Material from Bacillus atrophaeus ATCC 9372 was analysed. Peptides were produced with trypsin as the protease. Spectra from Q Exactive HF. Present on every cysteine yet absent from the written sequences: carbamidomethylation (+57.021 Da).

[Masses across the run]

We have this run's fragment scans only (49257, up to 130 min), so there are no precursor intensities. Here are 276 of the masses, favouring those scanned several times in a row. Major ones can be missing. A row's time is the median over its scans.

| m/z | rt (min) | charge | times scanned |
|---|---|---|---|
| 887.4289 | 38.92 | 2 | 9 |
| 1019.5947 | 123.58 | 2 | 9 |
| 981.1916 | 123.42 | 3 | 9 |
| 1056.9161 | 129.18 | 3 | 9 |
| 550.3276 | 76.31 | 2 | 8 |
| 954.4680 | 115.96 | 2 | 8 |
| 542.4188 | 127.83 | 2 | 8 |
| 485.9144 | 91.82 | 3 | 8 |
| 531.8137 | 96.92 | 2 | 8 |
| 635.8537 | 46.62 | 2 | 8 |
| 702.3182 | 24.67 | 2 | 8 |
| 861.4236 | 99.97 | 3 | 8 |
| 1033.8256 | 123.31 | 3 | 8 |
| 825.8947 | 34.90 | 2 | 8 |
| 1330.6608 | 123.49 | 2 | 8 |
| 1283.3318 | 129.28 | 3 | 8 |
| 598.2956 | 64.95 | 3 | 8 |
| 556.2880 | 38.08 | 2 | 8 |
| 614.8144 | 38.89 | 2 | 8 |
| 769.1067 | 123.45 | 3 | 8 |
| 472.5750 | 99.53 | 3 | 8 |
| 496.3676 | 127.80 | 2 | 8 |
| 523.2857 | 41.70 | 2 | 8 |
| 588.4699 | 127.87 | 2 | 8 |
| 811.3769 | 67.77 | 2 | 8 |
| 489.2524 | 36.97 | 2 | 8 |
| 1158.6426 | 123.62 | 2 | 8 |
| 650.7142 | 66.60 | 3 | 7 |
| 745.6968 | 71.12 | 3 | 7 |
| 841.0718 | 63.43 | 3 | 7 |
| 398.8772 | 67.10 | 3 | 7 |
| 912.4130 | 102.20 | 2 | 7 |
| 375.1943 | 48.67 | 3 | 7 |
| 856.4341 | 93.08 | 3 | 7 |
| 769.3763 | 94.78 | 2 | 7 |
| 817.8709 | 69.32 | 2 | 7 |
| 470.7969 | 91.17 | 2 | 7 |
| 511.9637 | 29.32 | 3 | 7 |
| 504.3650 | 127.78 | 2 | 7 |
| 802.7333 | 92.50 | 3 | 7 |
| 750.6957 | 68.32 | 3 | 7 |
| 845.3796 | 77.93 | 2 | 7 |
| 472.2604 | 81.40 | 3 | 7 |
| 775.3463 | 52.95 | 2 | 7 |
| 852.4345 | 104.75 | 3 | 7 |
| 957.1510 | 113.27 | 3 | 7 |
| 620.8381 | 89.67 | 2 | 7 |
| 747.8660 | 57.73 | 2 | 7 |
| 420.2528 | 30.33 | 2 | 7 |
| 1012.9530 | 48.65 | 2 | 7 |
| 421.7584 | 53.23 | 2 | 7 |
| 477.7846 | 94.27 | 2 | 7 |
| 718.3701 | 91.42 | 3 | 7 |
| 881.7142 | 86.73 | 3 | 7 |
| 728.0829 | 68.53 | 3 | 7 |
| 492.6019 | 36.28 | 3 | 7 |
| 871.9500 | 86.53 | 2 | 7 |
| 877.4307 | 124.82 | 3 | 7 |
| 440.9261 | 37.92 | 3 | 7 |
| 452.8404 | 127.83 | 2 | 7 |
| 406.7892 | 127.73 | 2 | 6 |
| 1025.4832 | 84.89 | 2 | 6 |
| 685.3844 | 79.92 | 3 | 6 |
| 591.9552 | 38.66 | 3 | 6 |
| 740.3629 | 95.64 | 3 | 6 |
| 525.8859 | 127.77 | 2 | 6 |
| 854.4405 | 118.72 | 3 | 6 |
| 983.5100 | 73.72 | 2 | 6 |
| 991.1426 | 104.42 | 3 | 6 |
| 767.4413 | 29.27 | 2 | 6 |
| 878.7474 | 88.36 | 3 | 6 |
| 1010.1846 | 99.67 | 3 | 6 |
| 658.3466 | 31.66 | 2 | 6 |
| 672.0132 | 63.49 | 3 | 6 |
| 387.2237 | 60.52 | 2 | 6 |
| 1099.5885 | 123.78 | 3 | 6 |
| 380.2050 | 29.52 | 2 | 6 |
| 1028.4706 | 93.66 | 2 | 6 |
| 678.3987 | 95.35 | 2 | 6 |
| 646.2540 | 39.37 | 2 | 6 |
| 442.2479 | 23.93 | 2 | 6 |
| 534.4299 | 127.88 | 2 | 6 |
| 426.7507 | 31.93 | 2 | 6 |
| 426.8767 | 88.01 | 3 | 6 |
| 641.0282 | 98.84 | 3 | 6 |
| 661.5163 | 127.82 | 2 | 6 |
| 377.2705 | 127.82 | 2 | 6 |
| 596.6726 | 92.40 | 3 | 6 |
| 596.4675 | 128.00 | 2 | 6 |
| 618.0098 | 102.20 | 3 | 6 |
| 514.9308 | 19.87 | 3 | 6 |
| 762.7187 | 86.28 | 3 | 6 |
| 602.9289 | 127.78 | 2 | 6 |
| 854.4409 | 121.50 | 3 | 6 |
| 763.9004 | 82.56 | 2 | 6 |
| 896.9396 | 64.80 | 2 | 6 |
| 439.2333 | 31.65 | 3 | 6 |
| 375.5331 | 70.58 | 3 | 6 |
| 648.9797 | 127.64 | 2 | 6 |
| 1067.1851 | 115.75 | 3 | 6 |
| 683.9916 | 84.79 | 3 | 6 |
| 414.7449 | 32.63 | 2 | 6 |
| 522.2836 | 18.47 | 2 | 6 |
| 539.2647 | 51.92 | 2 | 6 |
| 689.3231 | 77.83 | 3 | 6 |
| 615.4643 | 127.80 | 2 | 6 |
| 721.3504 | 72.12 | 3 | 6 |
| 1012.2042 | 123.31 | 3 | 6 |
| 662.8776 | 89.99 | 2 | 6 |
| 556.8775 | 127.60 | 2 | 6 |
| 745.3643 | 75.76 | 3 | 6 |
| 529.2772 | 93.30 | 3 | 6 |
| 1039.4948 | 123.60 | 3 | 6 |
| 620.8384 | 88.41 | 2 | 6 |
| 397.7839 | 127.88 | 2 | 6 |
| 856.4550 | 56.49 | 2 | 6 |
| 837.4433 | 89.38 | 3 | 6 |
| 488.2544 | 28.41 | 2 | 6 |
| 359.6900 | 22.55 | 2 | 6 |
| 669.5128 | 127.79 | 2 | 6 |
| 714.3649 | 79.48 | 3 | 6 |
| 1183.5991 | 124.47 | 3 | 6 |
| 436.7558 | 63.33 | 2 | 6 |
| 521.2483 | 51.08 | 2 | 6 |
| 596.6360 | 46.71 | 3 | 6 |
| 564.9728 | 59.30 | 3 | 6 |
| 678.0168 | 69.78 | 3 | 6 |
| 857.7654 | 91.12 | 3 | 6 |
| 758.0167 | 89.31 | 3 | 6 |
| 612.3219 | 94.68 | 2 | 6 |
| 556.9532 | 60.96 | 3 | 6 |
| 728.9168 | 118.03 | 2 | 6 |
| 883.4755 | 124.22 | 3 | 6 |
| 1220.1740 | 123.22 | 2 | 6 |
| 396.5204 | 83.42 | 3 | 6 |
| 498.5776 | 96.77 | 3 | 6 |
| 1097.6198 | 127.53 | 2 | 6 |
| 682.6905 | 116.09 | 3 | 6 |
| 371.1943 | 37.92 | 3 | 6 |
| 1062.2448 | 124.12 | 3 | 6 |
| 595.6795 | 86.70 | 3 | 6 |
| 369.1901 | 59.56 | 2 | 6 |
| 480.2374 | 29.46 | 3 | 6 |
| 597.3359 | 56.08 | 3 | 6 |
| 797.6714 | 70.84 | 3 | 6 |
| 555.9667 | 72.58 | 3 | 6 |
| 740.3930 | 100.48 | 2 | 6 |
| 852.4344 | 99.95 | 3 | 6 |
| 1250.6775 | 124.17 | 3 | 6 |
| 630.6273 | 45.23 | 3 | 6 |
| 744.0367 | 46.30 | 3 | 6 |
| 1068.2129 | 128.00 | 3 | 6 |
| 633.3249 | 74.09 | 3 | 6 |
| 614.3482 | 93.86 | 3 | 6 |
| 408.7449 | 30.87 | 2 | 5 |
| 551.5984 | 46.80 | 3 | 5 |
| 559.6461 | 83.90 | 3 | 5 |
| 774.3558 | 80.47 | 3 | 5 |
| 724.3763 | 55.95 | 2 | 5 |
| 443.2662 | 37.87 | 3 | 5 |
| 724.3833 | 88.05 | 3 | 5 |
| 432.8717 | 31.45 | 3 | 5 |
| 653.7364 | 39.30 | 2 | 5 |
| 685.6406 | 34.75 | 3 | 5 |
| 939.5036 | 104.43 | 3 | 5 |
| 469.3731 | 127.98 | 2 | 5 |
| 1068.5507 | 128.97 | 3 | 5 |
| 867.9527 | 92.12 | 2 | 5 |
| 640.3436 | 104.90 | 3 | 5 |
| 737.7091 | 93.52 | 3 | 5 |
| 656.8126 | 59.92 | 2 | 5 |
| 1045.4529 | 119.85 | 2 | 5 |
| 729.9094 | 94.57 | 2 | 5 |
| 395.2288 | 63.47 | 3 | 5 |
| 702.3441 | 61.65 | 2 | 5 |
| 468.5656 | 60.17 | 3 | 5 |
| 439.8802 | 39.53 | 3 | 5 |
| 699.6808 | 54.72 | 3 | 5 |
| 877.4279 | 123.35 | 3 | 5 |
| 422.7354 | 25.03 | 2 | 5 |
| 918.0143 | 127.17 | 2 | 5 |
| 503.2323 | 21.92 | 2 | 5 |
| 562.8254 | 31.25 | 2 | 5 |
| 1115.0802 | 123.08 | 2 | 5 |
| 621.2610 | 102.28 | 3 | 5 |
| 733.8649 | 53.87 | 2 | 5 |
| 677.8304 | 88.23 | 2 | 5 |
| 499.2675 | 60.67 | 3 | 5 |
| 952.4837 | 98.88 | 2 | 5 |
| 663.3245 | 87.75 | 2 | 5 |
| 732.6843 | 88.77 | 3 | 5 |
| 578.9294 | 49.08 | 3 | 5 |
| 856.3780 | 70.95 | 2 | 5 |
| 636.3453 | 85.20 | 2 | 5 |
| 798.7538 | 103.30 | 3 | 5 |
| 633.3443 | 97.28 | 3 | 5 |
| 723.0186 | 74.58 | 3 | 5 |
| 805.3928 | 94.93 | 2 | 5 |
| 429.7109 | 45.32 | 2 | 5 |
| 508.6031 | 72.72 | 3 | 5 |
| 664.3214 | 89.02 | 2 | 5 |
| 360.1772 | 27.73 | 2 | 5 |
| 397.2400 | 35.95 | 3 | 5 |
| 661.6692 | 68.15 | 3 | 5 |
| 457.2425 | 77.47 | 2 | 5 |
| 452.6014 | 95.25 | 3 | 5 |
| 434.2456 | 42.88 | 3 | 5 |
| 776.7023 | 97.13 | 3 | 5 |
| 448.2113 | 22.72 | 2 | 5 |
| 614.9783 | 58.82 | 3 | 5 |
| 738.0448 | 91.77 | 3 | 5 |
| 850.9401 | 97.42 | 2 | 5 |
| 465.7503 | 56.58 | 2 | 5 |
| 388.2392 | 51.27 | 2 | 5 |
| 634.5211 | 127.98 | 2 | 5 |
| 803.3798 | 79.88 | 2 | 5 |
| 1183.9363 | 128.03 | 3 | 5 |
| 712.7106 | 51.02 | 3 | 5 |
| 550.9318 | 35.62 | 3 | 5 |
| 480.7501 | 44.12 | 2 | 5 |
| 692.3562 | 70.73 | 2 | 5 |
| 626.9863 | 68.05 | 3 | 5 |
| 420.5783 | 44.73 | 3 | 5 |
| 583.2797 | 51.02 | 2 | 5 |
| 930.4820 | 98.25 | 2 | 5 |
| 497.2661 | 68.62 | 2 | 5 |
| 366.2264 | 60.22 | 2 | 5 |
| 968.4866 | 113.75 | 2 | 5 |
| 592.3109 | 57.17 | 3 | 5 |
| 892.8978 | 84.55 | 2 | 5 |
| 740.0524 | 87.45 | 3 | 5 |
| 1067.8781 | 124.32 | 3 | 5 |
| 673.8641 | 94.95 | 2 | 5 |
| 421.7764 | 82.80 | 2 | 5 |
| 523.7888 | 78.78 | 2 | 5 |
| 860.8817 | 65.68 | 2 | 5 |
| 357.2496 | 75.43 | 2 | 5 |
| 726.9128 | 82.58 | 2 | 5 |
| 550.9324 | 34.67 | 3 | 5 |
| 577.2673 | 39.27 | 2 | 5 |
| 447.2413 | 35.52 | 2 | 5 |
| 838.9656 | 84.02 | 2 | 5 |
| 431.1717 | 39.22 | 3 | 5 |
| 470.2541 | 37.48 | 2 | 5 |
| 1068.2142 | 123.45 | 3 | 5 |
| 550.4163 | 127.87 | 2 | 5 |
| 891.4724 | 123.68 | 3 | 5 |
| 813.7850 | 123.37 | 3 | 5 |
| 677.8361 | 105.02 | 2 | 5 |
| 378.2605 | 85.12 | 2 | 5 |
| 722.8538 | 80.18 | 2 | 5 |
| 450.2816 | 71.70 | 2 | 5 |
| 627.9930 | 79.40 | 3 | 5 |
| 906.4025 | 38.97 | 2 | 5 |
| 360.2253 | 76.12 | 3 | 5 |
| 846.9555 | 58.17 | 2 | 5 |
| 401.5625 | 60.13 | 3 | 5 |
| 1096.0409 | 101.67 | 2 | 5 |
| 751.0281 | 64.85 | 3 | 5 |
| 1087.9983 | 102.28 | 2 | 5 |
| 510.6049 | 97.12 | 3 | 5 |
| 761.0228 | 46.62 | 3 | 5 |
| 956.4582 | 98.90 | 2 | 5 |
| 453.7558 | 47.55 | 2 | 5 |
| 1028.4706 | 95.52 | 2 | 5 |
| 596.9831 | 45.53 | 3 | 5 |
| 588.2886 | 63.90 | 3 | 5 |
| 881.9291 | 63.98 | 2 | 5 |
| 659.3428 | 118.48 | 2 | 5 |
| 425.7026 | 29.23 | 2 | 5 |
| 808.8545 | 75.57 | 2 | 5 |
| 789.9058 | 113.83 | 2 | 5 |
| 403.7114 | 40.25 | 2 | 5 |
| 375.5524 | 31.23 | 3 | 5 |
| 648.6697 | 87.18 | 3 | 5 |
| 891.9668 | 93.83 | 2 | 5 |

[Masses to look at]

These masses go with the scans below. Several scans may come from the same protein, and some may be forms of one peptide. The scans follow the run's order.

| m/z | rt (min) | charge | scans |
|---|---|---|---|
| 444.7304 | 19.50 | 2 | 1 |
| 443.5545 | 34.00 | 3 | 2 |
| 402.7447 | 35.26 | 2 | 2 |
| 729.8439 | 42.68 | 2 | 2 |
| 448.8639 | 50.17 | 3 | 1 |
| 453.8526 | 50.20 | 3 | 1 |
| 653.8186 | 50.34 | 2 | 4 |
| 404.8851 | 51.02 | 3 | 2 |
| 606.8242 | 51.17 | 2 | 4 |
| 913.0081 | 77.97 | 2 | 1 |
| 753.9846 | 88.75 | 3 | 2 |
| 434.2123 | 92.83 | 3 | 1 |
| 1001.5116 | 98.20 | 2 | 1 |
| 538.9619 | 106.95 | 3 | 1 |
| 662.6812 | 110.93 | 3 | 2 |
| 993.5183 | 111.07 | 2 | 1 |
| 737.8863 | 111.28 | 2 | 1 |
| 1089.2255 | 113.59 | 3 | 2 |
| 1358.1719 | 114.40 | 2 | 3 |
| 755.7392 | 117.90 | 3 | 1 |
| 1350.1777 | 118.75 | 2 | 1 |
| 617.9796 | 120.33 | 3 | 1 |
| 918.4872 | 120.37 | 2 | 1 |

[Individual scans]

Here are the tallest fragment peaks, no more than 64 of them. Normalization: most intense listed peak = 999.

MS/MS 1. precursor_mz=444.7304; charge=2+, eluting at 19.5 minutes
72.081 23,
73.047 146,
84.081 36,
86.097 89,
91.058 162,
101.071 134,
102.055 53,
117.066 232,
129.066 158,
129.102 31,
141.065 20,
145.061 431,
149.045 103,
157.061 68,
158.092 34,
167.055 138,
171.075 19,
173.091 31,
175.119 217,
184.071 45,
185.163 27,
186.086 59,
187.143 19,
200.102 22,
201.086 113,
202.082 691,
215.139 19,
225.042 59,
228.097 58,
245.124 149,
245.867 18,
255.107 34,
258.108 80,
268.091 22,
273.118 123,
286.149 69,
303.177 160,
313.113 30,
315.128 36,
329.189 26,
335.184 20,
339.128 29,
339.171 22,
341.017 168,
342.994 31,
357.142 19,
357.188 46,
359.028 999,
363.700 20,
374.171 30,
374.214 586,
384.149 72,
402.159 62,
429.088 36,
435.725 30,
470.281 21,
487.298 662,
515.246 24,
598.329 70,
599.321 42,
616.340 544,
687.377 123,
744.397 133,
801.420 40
Peak identities: y(1) 175.12, y(2) 303.18, y(3) 374.21, y(4) 487.30, y(5) 616.34, y(6) 687.38, y(7) 744.40, y(8) 801.42, b(2) 145.06, b(3) 202.08, b(4) 273.12, b(5) 402.16, b(6) 515.25, y(1)-NH3 158.09, y(2)-NH3 286.15, y(3)-NH3 357.19, y(5)-H2O 598.33, y(6)-H2O 2+ 335.18, y(7)-H2O 2+ 363.70, b(3)-H2O 184.07, b(4)-H2O 255.11, b(5)-H2O 384.15, a(2) 117.07, a(4) 245.12, precursor-H2O 2+ 435.73, int GA 129.07, int AE-CO 173.09, int GGA 186.09, int AQ 200.10, int AE 201.09, int GAE 258.11, int GGAE 315.13, immonium L/I 86.10, immonium Q 101.07, immonium E 102.06
Call: SGGAELAQR - 0.99
Source protein: YurY (BATR1942_14270, A0ABN3ZCF9)

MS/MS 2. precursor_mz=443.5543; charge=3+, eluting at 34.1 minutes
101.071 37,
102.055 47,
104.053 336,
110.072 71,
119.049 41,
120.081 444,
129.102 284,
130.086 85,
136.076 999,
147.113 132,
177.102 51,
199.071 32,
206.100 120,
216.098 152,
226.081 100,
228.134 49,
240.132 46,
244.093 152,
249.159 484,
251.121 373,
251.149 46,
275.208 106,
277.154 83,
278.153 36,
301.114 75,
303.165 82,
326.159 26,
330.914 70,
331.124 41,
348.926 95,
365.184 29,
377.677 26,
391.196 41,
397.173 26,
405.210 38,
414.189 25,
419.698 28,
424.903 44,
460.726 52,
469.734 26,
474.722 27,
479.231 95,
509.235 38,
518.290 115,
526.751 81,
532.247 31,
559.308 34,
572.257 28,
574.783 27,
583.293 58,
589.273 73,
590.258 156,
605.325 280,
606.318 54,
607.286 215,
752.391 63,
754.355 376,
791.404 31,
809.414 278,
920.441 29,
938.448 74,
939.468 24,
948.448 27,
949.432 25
Peak identities: y(1) 147.11, y(2) 275.21, y(5) 518.29, y(6) 605.33, y(6) 2+ 303.17, y(7) 752.39, y(8) 809.41, y(8) 2+ 405.21, y(9) 938.45, y(9) 2+ 469.73, y(10) 2+ 526.75, y(11) 2+ 583.29, b(2) 277.15, b(3) 391.20, y(1)-H2O 129.10, y(1)-NH3 130.09, y(8)-H2O 791.40, y(9)-H2O 920.44, y(9)-H2O 2+ 460.73, y(11)-NH3 2+ 574.78, a(2) 249.16, int NE-CO 216.10, int NE-H2O 226.08, int LN 228.13, int NE 244.09, int NEG 301.11, int SGGE 331.12, immonium E 102.06, immonium F 120.08, immonium Y 136.08
Call: YLNEGFSGGEKK - 0.99
Source protein: YurY (BATR1942_14270, A0ABN3ZCF9)

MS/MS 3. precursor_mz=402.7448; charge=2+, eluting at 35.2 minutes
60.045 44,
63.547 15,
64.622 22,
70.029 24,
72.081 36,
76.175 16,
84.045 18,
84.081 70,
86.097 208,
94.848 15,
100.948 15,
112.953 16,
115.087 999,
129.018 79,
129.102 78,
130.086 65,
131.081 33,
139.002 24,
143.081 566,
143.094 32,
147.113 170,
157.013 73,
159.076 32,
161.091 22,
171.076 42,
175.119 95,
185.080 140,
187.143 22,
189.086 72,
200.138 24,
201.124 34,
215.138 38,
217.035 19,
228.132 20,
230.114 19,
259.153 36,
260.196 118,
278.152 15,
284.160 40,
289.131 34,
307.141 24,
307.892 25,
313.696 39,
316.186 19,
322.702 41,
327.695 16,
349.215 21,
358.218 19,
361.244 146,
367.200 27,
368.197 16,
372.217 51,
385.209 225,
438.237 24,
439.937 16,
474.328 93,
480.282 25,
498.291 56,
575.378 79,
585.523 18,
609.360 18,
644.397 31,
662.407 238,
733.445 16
Peak identities: y(1) 147.11, y(2) 260.20, y(3) 361.24, y(4) 474.33, y(5) 575.38, y(6) 662.41, y(7) 733.45, b(2) 143.08, b(3) 230.11, y(1)-H2O 129.10, y(1)-NH3 130.09, y(6)-H2O 644.40, y(6)-H2O 2+ 322.70, y(7)-H2O 2+ 358.22, a(2) 115.09, int AS-CO 131.08, int AS 159.08, int ST-CO 161.09, int ST-H2O 171.08, int TL-CO 187.14, int ST 189.09, int TL 215.14, int TLT 316.19, immonium S 60.05, immonium K-NH3 84.08, immonium L/I 86.10
Call: AASTLTIK - 0.99
Source protein: YurY (BATR1942_14270, A0ABN3ZCF9)

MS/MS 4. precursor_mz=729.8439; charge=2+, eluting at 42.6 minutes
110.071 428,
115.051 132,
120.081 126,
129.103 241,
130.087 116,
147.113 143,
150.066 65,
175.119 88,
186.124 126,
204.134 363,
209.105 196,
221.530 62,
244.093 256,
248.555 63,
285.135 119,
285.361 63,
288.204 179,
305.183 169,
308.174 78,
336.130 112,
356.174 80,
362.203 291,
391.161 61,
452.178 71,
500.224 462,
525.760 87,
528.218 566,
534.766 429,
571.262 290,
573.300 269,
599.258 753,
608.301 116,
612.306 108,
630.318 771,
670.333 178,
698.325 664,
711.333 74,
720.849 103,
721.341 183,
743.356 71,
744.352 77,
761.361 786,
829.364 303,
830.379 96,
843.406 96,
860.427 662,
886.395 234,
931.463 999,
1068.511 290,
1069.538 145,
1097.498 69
Peak identities: y(1) 147.11, y(2) 204.13, y(3) 305.18, y(4) 362.20, y(6) 573.30, y(7) 630.32, y(8) 761.36, y(9) 860.43, y(10) 931.46, y(11) 1068.51, y(11) 2+ 534.77, y(12) 2+ 608.30, b(2) 115.05, b(3) 244.09, b(4) 391.16, b(5) 528.22, b(6) 599.26, b(7) 698.33, b(8) 829.36, b(9) 886.40, b(11) 1097.50, y(1)-H2O 129.10, y(1)-NH3 130.09, y(2)-H2O 186.12, y(7)-H2O 612.31, y(8)-H2O 743.36, y(9)-NH3 843.41, y(11)-H2O 2+ 525.76, a(5) 500.22, a(6) 571.26, a(7) 670.33, precursor-H2O 2+ 720.85, precursor-NH3 2+ 721.34, int HA 209.11, int FH 285.14, int HAV 308.17, int FHA 356.17, immonium H 110.07, immonium F 120.08
Call: GGEFHAVMGPNGTGK - 0.99
Source protein: YurY (BATR1942_14270, A0ABN3ZCF9)

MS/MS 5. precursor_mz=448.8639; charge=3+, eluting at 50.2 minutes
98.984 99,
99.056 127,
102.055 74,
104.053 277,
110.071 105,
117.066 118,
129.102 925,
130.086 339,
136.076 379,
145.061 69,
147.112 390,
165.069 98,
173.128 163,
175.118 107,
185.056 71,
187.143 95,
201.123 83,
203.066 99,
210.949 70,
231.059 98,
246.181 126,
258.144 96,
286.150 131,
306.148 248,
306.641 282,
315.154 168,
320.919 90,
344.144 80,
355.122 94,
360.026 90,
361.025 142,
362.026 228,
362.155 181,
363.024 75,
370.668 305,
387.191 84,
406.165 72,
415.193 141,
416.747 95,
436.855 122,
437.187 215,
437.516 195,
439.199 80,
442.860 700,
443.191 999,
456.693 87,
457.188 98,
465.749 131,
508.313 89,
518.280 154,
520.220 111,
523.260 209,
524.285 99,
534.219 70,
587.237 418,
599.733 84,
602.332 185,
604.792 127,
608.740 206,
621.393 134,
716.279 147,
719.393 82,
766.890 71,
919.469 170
Peak identities: nothing assigned
Call: unidentified

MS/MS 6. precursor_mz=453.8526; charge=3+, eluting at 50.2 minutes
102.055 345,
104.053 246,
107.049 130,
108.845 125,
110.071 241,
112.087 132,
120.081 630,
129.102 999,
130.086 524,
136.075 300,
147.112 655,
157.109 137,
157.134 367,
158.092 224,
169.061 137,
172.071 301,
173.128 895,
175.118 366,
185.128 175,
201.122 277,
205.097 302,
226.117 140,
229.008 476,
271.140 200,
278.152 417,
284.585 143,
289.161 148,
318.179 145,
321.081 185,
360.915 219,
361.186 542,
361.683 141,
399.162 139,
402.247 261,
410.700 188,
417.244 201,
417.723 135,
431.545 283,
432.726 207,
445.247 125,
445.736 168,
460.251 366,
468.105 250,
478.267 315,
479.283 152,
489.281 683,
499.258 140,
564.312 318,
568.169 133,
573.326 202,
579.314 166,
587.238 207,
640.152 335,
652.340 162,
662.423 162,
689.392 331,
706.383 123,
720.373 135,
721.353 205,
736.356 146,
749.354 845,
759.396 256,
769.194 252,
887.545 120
Peak identities: y(1) 147.11, y(2) 278.15, y(4) 478.27, b(3) 468.11, b(5) 640.15, b(6) 769.19, y(1)-H2O 129.10, y(1)-NH3 130.09, immonium E 102.06, immonium M 104.05, immonium R-NH3 112.09
Call: REEGDEISLMK with an iron(III) ion in place of three protons (+52.911 Da); the site is not settled - 0.90
Source protein: YurY (BATR1942_14270, A0ABN3ZCF9)

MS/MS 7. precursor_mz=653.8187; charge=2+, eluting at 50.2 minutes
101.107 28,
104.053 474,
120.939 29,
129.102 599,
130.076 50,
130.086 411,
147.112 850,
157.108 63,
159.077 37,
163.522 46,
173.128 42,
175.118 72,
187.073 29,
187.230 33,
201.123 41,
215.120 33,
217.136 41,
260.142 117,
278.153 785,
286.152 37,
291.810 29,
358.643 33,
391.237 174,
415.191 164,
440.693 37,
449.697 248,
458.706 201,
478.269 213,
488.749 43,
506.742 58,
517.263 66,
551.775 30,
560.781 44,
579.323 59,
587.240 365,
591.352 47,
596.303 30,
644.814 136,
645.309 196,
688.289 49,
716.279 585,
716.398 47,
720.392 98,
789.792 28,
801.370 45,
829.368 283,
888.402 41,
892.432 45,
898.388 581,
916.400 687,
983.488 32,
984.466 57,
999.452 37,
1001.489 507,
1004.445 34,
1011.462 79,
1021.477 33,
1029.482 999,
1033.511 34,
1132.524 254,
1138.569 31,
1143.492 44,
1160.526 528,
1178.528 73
Compared with scan 6, this peptide measures about 52.91 Da lighter. Shared peaks include scan 6's y(1), y(2) and y(4). Shifted by that mass: that scan's b(3) to 415.19, b(5) to 587.24, b(6) to 716.28.
Peak identities: y(1) 147.11, y(2) 278.15, y(3) 391.24, y(4) 478.27, y(5) 591.35, y(6) 720.39, y(8) 892.43, y(9) 1021.48, b(2) 286.15, b(3) 415.19, b(5) 587.24, b(6) 716.28, b(6) 2+ 358.64, b(7) 829.37, b(8) 916.40, b(8) 2+ 458.71, b(9) 1029.48, b(10) 1160.53, y(1)-H2O 129.10, y(1)-NH3 130.09, y(2)-H2O 260.14, y(9)-NH3 1004.45, y(10)-H2O 1132.52, b(8)-H2O 898.39, b(8)-H2O 2+ 449.70, b(9)-H2O 1011.46, b(10)-NH3 1143.49, a(6) 688.29, a(7) 801.37, a(8) 888.40, a(9) 1001.49, precursor-H2O 2+ 644.81, precursor-NH3 2+ 645.31, int EG-CO 159.08, int IS-CO 173.13, int EG 187.07, int IS 201.12, immonium K 101.11, immonium M 104.05
Call: REEGDEISLMK - 0.99
Source protein: YurY (BATR1942_14270, A0ABN3ZCF9)

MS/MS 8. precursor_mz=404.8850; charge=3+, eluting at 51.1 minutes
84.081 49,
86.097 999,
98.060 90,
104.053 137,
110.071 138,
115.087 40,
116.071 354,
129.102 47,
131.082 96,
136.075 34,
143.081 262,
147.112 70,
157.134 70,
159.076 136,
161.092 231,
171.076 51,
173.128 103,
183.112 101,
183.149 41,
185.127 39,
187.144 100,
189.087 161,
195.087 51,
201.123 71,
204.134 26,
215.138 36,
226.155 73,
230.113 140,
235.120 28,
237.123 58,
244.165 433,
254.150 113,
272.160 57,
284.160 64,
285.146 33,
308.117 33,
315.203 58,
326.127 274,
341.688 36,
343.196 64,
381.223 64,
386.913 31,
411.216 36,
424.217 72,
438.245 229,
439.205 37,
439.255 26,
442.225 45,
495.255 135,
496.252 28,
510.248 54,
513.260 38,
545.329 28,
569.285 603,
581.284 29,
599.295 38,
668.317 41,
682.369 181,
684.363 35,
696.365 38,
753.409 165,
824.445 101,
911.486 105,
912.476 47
Peak identities: y(1) 147.11, y(2) 244.17, y(3) 381.22, y(4) 438.25, y(5) 569.29, y(5) 2+ 285.15, y(6) 682.37, y(6) 2+ 341.69, y(7) 753.41, y(8) 824.45, b(2) 189.09, y(1)-H2O 129.10, y(2)-H2O 226.16, b(2)-H2O 171.08, b(3)-H2O 284.16, b(5)-H2O 442.23, a(2) 161.09, int AA-CO 115.09, int SA-CO 131.08, int AA 143.08, int AI-CO 157.13, int SA 159.08, int LS-CO 173.13, int LS-H2O 183.11, int AI 185.13, int TL-CO 187.14, int GH 195.09, int LS 201.12, int TL 215.14, int SAA 230.11, int HP 235.12, int LSA-H2O 254.15, int LSA 272.16, int MGH 326.13, int LSAA 343.20, immonium K-NH3 84.08, immonium L/I 86.10, immonium M 104.05, immonium H 110.07
Call: STLSAAIMGHPK - 0.99
Source protein: YurY (BATR1942_14270, A0ABN3ZCF9)

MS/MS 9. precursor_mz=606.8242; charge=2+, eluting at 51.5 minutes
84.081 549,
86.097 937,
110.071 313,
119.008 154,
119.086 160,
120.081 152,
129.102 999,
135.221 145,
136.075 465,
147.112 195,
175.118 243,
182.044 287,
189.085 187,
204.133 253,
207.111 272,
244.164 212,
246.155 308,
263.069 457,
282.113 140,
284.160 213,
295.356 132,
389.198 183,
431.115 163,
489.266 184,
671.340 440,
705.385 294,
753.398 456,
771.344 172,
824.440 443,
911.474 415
The same neutral mass as scan 8, at another charge and at about the same time. Recurring here: scan 8's b(2), y(1), y(2), y(7) and y(8).
Peak identities: y(1) 147.11, y(2) 244.16, y(7) 753.40, y(8) 824.44, y(9) 911.47, b(2) 189.09, b(4) 389.20, y(1)-H2O 129.10, b(3)-H2O 284.16, immonium K-NH3 84.08, immonium L/I 86.10, immonium H 110.07
Call: STLSAAIMGHPK - 0.99
Source protein: YurY (BATR1942_14270, A0ABN3ZCF9)

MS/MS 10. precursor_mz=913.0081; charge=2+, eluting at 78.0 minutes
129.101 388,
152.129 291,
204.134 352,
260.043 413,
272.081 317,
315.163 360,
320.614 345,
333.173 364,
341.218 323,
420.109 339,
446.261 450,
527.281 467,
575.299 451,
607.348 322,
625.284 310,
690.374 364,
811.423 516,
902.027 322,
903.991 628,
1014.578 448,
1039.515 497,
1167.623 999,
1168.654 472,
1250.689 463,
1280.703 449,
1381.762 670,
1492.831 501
Against scan 3, this peptide measures about 1020.53 Da heavier. Shifted by that mass: that scan's y(1) to 1167.62 (y(10) here), y(2) to 1280.70 (y(11) here), y(3) to 1381.76 (y(12) here).
Peak identities: y(2) 204.13, y(3) 333.17, y(4) 446.26, y(5) 575.30, y(7) 811.42, y(9) 1039.52, y(10) 1167.62, y(11) 1280.70, y(12) 1381.76, b(10) 1014.58, b(12) 1250.69, b(13) 2+ 690.37, b(14) 1492.83, y(1)-H2O 129.10, y(3)-H2O 315.16, b(6)-H2O 527.28, precursor-H2O 2+ 903.99
Call: AASTLTIKDLHVEIEGK - 0.99
Source protein: YurY (BATR1942_14270, A0ABN3ZCF9)

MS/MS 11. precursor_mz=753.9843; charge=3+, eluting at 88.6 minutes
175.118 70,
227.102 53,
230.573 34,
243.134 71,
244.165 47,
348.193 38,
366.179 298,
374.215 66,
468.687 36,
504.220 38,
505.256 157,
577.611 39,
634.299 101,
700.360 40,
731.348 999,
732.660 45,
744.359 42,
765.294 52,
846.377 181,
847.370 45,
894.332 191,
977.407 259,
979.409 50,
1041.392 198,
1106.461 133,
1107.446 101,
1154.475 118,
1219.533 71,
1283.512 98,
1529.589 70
Peak identities: y(1) 175.12, y(3) 374.22, y(4) 505.26, y(5) 634.30, y(6) 731.35, y(6) 2+ 366.18, y(7) 846.38, y(8) 977.41, y(9) 1106.46, y(10) 1219.53, b(4) 504.22, b(6) 765.29, b(7) 894.33, b(8) 1041.39, b(9) 1154.48, b(10) 1283.51, b(12) 1529.59, int PE 227.10, int LE 243.13
Call: KMDENM[Oxidation]EFLEMDPEMAQR - 0.60 / KM[Oxidation]DENMEFLEMDPEMAQR - 0.35
The site of the modification is ambiguous.
Source protein: YurY (BATR1942_14270, A0ABN3ZCF9)

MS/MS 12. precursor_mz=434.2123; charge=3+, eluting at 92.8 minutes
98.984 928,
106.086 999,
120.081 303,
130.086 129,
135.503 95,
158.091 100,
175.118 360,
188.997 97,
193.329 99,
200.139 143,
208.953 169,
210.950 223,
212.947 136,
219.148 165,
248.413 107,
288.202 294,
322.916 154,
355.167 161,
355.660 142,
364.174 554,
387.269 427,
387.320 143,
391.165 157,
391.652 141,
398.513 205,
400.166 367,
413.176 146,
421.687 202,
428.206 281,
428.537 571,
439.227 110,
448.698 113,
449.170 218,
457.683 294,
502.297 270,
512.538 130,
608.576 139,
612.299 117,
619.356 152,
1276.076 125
Peak identities: nothing assigned
Call: none found

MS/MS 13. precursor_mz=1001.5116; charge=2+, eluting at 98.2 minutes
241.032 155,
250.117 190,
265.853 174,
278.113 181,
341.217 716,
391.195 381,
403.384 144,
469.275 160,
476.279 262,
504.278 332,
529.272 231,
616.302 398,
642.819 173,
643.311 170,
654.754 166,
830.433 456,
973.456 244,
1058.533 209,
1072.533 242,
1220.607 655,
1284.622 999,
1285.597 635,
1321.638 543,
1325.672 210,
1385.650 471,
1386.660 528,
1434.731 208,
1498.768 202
Peak identities: y(8) 973.46, y(9) 1072.53, y(11) 1284.62, y(11) 2+ 642.82, y(12) 1385.65, y(13) 1498.77, b(3) 341.22, b(4) 504.28, y(11)-CH4SO 1220.61, int LNY 391.20, y(12) iso1 1386.66
Call: LLNYITPDVVHVM[Oxidation]MQGR - 0.55 / LLNYITPDVVHVMM[Oxidation]QGR - 0.35
The site of the modification is ambiguous.
Source protein: YurY (BATR1942_14270, A0ABN3ZCF9)

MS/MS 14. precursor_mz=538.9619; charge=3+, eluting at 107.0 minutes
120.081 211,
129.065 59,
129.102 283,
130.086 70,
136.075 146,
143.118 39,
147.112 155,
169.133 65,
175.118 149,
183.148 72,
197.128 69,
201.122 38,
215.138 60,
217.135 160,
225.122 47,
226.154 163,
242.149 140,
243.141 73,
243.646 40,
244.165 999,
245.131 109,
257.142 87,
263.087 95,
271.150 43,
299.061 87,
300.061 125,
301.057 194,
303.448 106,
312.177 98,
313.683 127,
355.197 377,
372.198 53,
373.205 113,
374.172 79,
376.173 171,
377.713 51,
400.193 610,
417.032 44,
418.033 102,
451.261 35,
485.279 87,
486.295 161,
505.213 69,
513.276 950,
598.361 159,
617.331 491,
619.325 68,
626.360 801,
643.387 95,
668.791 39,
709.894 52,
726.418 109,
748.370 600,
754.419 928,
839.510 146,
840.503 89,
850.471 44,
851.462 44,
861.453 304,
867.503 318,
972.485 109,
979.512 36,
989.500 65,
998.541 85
Peak identities: y(1) 147.11, y(2) 244.17, y(3) 373.21, y(4) 486.30, y(4) 2+ 243.65, y(5) 617.33, y(6) 748.37, y(7) 861.45, b(2) 271.15, b(3) 400.19, b(4) 513.28, b(4) 2+ 257.14, b(5) 626.36, b(5) 2+ 313.68, b(6) 754.42, b(6) 2+ 377.71, b(7) 867.50, b(8) 998.54, y(1)-H2O 129.10, y(1)-NH3 130.09, y(2)-H2O 226.15, y(3)-H2O 355.20, y(8)-NH3 972.49, b(7)-NH3 850.47, a(3) 372.20, a(4) 485.28, a(5) 598.36, a(7) 839.51, int LM-CO 217.14, int LQ 242.15, int LM 245.13, int MM 263.09, int MIE 374.17, int LMM 376.17, int MMIE 505.21
Call: RNEILQLMMIEPK - 0.99
Source protein: YurY (BATR1942_14270, A0ABN3ZCF9)

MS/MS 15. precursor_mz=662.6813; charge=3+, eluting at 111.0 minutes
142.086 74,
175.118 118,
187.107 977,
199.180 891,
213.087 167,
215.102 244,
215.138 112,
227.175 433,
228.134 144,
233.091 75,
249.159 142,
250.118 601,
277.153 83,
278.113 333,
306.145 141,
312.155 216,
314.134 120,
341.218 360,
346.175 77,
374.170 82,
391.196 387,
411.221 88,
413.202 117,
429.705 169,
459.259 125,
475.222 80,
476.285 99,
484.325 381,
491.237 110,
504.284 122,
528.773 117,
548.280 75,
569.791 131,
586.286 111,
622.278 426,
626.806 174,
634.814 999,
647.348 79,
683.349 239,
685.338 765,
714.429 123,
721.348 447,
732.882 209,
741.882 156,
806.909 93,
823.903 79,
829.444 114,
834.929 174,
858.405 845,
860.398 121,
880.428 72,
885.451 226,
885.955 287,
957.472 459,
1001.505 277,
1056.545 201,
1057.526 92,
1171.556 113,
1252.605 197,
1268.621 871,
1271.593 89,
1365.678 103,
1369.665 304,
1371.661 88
Peak identities: y(1) 175.12, y(4) 491.24, y(5) 622.28, y(6) 721.35, y(7) 858.41, y(7) 2+ 429.71, y(8) 957.47, y(9) 1056.55, y(9) 2+ 528.77, y(10) 1171.56, y(10) 2+ 586.29, y(11) 1268.62, y(11) 2+ 634.81, y(12) 1369.67, y(12) 2+ 685.34, y(13) 2+ 741.88, y(15) 2+ 880.43, b(2) 227.18, b(3) 341.22, b(4) 504.28, y(13)-H2O 2+ 732.88, a(2) 199.18, a(4) 476.29, int DV-CO 187.11, int PD 213.09, int DV 215.10, int IT 215.14, int LN 228.13, int YI-CO 249.16, int NY-CO 250.12, int YI 277.15, int NY 278.11, int PDV 312.16, int TPD 314.13, int LNY 391.20, int PDVV 411.22, int TPDV 413.20, int PDVVH 548.28, int PDVVHV 647.35
Call: LLNYITPDVVHVMMQGR - 0.99
Source protein: YurY (BATR1942_14270, A0ABN3ZCF9)

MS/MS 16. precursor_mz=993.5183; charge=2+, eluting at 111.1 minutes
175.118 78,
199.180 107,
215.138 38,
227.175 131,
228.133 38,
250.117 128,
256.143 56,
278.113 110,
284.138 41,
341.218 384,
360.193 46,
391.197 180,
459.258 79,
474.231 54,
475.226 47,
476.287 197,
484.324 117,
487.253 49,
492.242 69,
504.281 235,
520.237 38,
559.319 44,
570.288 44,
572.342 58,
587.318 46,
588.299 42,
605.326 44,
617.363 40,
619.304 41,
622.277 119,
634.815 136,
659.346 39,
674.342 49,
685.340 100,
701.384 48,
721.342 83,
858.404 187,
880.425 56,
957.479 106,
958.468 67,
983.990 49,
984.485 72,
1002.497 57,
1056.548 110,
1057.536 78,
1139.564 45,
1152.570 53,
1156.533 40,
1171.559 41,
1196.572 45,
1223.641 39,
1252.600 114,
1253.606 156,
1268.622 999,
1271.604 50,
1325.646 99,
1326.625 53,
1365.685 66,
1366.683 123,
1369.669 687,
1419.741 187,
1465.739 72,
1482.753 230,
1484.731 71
The same neutral mass as scan 15, in a different charge state and at about the same time. Recurring here: that scan's y(8), y(9), y(10), y(11), y(11) 2+, y(12), y(12) 2+ and y(15) 2+.
Peak identities: y(1) 175.12, y(3) 360.19, y(5) 622.28, y(6) 721.34, y(7) 858.40, y(8) 957.48, y(9) 1056.55, y(10) 1171.56, y(11) 1268.62, y(11) 2+ 634.82, y(12) 1369.67, y(12) 2+ 685.34, y(13) 1482.75, y(15) 2+ 880.43, b(2) 227.18, b(3) 341.22, b(4) 504.28, b(5) 617.36, y(13)-NH3 1465.74, b(4)-NH3 487.25, b(6)-NH3 701.38, a(2) 199.18, a(4) 476.29, int IT 215.14, int LN 228.13, int NY-CO 250.12, int NY 278.11, int LNY 391.20, int NYIT 492.24
Call: LLNYITPDVVHVMMQGR - 0.99
Source protein: YurY (BATR1942_14270, A0ABN3ZCF9)

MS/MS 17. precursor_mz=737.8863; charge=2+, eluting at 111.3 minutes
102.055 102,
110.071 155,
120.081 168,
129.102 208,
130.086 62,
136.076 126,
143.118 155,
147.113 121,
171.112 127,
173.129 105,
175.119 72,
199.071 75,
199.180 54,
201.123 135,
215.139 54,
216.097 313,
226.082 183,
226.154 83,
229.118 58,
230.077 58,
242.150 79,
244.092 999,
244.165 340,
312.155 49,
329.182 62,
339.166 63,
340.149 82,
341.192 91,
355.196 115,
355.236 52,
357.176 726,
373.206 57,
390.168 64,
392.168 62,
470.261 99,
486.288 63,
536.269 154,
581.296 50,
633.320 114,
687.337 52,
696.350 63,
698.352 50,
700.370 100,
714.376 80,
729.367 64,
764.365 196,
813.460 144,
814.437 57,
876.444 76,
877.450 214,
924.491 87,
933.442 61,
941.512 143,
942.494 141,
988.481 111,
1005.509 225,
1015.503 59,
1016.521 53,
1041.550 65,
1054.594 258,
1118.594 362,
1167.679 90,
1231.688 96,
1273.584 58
Relative to scan 14, the neutral mass is about 140.11 Da lighter. The peaks in common include scan 14's y(1), y(2), y(3) and y(4).
Peak identities: y(1) 147.11, y(2) 244.17, y(3) 373.21, y(4) 486.29, y(5) 633.32, y(6) 764.37, y(7) 877.45, y(8) 1005.51, y(9) 1118.59, y(10) 1231.69, b(2) 244.09, b(3) 357.18, b(4) 470.26, y(1)-H2O 129.10, y(1)-NH3 130.09, y(2)-H2O 226.15, y(3)-H2O 355.20, y(6)-CH4SO 700.37, y(8)-CH4SO 941.51, y(8)-NH3 988.48, y(9)-CH4SO 1054.59, y(10)-CH4SO 1167.68, b(2)-H2O 226.08, b(3)-H2O 339.17, b(3)-NH3 340.15, b(5)-NH3 581.30, a(2) 216.10, a(3) 329.18, precursor-NH3 2+ 729.37, int LQ 242.15, int ILQ 355.24, int M[Oxidation]IE 390.17, int LMM[Oxidation] 392.17, immonium E 102.06
Call: NEILQLMM[Oxidation]IEPK - 0.85 / NEILQLM[Oxidation]MIEPK - 0.15
The site of the modification is ambiguous.
Source protein: YurY (BATR1942_14270, A0ABN3ZCF9)

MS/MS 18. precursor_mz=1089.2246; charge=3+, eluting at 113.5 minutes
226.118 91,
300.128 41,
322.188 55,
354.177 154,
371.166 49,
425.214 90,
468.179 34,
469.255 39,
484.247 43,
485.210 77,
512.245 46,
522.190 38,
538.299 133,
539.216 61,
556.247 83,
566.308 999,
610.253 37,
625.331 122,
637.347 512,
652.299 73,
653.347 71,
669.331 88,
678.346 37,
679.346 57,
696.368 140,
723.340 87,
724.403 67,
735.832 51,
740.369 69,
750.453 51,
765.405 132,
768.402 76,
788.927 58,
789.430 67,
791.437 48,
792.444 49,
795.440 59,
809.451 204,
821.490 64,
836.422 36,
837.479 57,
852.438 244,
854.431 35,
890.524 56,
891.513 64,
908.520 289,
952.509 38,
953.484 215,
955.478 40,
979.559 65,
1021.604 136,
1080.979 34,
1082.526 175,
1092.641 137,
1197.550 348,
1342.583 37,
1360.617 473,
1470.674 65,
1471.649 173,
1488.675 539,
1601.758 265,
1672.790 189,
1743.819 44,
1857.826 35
Peak identities: nothing assigned
Call: no confident match

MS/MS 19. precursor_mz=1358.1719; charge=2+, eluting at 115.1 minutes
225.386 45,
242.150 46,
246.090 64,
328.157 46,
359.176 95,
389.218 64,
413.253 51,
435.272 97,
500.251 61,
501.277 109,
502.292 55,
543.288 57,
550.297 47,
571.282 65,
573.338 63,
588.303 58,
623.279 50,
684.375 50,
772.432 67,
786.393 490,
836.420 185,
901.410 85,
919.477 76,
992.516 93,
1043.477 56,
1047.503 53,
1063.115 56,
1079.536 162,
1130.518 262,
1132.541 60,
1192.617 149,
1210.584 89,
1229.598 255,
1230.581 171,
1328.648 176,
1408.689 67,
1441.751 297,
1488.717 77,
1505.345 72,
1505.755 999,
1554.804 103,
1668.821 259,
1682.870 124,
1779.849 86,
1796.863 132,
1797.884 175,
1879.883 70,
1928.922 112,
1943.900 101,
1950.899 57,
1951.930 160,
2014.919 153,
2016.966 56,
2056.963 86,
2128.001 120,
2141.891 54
Peak identities: y(3) 435.27, y(4) 550.30, y(7) 836.42, y(9) 992.52, y(10) 1079.54, y(11) 1192.62, y(13) 1408.69, y(14) 1505.76, y(15) 1668.82, y(16) 1796.86, y(17) 1943.90, y(18) 2014.92, y(19) 2128.00, b(4) 328.16, b(6) 588.30, b(8) 772.43, b(9) 919.48, b(10) 1047.50, b(11) 1210.58, b(18) 1879.88, y(14)-NH3 1488.72, y(16)-NH3 1779.85, b(6)-NH3 571.28, b(7)-NH3 684.38, int AGL 242.15, int AGLF 389.22
Call: AQAGLFLAM[Oxidation]QYPSEISGVTNADFLR - 0.99
Source protein: YurY (BATR1942_14270, A0ABN3ZCF9)

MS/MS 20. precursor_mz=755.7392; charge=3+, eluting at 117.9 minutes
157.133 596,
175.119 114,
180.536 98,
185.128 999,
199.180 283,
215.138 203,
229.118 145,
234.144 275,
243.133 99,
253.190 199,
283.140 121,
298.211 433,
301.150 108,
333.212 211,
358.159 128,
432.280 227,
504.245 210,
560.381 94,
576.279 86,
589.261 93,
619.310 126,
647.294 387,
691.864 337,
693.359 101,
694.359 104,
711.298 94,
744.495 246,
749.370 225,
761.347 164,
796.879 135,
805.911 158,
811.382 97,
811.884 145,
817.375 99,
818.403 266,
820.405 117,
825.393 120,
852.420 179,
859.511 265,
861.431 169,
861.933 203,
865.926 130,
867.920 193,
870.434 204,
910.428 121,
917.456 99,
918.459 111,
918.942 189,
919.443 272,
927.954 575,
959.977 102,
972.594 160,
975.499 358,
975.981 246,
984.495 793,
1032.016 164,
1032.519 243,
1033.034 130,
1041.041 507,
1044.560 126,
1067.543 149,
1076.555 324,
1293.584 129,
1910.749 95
Peak identities: y(2) 234.14, y(3) 333.21, y(4) 432.28, y(5) 560.38, y(7) 744.50, y(8) 859.51, y(9) 972.59, y(13) 2+ 691.86, y(14) 2+ 749.37, y(15) 2+ 805.91, y(16) 2+ 870.43, y(17) 2+ 927.95, y(18) 2+ 984.50, y(19) 2+ 1041.04, y(19) 3+ 694.36, y(20) 2+ 1076.56, b(2) 185.13, b(3) 298.21, b(12) 1293.58, b(17) 2+ 917.46, y(16)-H2O 2+ 861.43, y(16)-NH3 2+ 861.93, y(17)-H2O 2+ 918.94, y(17)-NH3 2+ 919.44, y(18)-H2O 2+ 975.50, y(18)-NH3 2+ 975.98, y(19)-H2O 2+ 1032.02, y(19)-NH3 2+ 1032.52, y(20)-H2O 2+ 1067.54, a(2) 157.13, int EI-CO 215.14, int LD 229.12, int EI 243.13, int LDE 358.16
Call: IAILDEIDSGLDIDALKVVSK with a potassium ion in place of a proton (+37.956 Da) (unlocalised) - 0.90
Source protein: YurY (BATR1942_14270, A0ABN3ZCF9)

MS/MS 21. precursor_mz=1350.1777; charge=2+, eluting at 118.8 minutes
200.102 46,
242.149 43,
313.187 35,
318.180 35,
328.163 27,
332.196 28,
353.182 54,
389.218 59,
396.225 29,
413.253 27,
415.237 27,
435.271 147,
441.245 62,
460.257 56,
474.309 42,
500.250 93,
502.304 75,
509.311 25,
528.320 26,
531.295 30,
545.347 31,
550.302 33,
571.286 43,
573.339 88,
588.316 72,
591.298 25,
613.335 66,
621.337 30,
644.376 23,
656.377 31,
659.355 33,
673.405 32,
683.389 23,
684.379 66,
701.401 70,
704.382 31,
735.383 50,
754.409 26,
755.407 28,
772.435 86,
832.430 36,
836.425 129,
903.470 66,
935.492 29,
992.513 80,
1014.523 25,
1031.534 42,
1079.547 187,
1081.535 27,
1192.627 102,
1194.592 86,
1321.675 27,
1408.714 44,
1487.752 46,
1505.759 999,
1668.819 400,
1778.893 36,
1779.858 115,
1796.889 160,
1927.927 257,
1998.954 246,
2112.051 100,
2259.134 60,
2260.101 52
Compared with scan 19, this peptide measures about 15.99 Da lighter. Recurring here: scan 19's y(7), y(9), y(10), y(11), y(13), y(14), y(15) and y(16). Moved by the same mass: that scan's b(9) to 903.47, b(10) to 1031.53, b(11) to 1194.59, y(17) to 1927.93, y(18) to 1998.95.
Peak identities: y(3) 435.27, y(4) 550.30, y(5) 621.34, y(6) 735.38, y(7) 836.43, y(8) 935.49, y(9) 992.51, y(10) 1079.55, y(11) 1192.63, y(12) 1321.68, y(13) 1408.71, y(14) 1505.76, y(15) 1668.82, y(16) 1796.89, y(17) 1927.93, y(18) 1998.95, y(19) 2112.05, y(20) 2259.13, b(2) 200.10, b(4) 328.16, b(5) 441.25, b(6) 588.32, b(7) 701.40, b(8) 772.44, b(9) 903.47, b(10) 1031.53, b(11) 1194.59, y(14)-H2O 1487.75, y(16)-H2O 1778.89, y(16)-NH3 1779.86, b(6)-NH3 571.29, b(7)-H2O 683.39, b(7)-NH3 684.38, b(8)-NH3 755.41, b(10)-NH3 1014.52, a(5) 413.25, a(7) 673.41, int AGL 242.15, int GLF 318.18, int FLA 332.20, int AGLF 389.22
Call: AQAGLFLAMQYPSEISGVTNADFLR - 0.99
Source protein: YurY (BATR1942_14270, A0ABN3ZCF9)

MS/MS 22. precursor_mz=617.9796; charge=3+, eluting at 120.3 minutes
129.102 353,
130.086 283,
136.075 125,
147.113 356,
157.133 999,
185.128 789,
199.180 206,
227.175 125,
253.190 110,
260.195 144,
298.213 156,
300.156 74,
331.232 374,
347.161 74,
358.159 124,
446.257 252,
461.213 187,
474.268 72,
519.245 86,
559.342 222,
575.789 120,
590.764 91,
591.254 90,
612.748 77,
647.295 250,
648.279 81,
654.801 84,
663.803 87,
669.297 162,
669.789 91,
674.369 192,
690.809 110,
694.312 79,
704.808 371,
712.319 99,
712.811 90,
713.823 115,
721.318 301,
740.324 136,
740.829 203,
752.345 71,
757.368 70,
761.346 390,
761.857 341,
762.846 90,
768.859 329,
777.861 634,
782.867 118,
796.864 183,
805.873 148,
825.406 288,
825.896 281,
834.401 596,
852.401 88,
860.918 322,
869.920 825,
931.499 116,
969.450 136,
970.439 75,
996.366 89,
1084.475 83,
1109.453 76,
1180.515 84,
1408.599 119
Peak identities: nothing assigned
Call: no peptide assigned

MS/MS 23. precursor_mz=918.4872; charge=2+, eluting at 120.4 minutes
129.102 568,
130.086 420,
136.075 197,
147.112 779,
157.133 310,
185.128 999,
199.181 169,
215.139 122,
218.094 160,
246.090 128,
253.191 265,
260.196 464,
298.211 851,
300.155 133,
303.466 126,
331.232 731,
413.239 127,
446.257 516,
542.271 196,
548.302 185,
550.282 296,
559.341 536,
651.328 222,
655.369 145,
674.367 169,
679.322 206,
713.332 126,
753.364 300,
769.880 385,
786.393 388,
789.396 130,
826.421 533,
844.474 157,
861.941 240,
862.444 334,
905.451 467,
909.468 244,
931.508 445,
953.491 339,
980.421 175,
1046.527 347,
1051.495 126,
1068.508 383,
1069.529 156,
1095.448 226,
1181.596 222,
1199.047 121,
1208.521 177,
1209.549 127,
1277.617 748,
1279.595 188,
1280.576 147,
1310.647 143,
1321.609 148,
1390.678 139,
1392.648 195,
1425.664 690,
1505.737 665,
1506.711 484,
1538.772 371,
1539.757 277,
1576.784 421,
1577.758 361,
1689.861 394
Relative to scan 20, the neutral mass is about 429.24 Da lighter. The peaks in common include scan 20's b(2) and b(3). Shifted by that mass, divided by the ion's charge: that scan's y(17) 2+ to 713.33 (y(13) 2+ here), y(18) 2+ to 769.88 (y(14) 2+ here), y(19) 2+ to 826.42 (y(15) 2+ here), y(20) 2+ to 861.94 (y(16) 2+ here).
Peak identities: y(1) 147.11, y(2) 260.20, y(3) 331.23, y(4) 446.26, y(5) 559.34, y(6) 674.37, y(8) 844.47, y(9) 931.51, y(10) 1068.51, y(11) 1181.60, y(12) 1310.65, y(13) 1425.66, y(13) 2+ 713.33, y(14) 1538.77, y(14) 2+ 769.88, y(15) 2+ 826.42, y(16) 2+ 861.94, b(2) 185.13, b(3) 298.21, b(6) 655.37, b(8) 905.45, b(12) 1277.62, b(14) 1505.74, b(15) 1576.78, b(16) 1689.86, y(1)-H2O 129.10, y(1)-NH3 130.09, y(10)-NH3 1051.50, a(2) 157.13, precursor-H2O 2+ 909.47, int IDA 300.16, int AILD 413.24, y(16) 2+ iso1 862.44
Call: IAILDEIDSGLDIDALK with a sodium ion in place of a proton (+21.982 Da) (unlocalised) - 0.90
Source protein: YurY (BATR1942_14270, A0ABN3ZCF9)

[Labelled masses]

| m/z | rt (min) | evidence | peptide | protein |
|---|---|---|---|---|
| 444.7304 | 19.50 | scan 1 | SGGAELAQR | YurY (A0ABN3ZCF9) |
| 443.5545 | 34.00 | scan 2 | YLNEGFSGGEKK | YurY (A0ABN3ZCF9) |
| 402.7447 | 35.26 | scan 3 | AASTLTIK | YurY (A0ABN3ZCF9) |
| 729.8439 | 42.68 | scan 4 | GGEFHAVMGPNGTGK | YurY (A0ABN3ZCF9) |
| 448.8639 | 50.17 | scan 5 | unassigned | - |
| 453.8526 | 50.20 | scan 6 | REEGDEISLMK and an iron(III) ion in place of three protons (+52.911 Da), position not fixed by the fragments | YurY (A0ABN3ZCF9) |
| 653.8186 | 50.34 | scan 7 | REEGDEISLMK | YurY (A0ABN3ZCF9) |
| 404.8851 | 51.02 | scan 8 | STLSAAIMGHPK | YurY (A0ABN3ZCF9) |
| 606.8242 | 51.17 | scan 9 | STLSAAIMGHPK | YurY (A0ABN3ZCF9) |
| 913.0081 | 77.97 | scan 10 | AASTLTIKDLHVEIEGK | YurY (A0ABN3ZCF9) |
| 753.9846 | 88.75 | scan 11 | KMDENM[Oxidation]EFLEMDPEMAQR (site uncertain) | YurY (A0ABN3ZCF9) |
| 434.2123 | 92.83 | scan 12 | unassigned | - |
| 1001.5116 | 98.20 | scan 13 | LLNYITPDVVHVM[Oxidation]MQGR (site uncertain) | YurY (A0ABN3ZCF9) |
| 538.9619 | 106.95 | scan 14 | RNEILQLMMIEPK | YurY (A0ABN3ZCF9) |
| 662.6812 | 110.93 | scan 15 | LLNYITPDVVHVMMQGR | YurY (A0ABN3ZCF9) |
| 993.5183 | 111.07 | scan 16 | LLNYITPDVVHVMMQGR | YurY (A0ABN3ZCF9) |
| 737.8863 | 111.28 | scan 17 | NEILQLMM[Oxidation]IEPK (site uncertain) | YurY (A0ABN3ZCF9) |
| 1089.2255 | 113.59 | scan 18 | unassigned | - |
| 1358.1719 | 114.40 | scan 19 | AQAGLFLAM[Oxidation]QYPSEISGVTNADFLR | YurY (A0ABN3ZCF9) |
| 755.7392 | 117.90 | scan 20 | IAILDEIDSGLDIDALKVVSK + a potassium ion in place of a proton (+37.956 Da) (site open) | YurY (A0ABN3ZCF9) |
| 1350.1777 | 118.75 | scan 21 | AQAGLFLAMQYPSEISGVTNADFLR | YurY (A0ABN3ZCF9) |
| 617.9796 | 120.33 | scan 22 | unassigned | - |
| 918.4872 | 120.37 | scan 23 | IAILDEIDSGLDIDALK with a sodium ion in place of a proton (+21.982 Da); the site is not settled | YurY (A0ABN3ZCF9) |

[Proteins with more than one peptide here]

- Scans 1, 2, 3, 4, 6, 7, 8, 9, 10, 11, 13, 14, 15, 16, 17, 19, 20, 21 and 23: 14 peptides of YurY (BATR1942_14270, A0ABN3ZCF9). These scans cover residues 2-18, 30-56, 80-104, 111-121, 125-188, 209-225 and 229-237 of its 261 residues.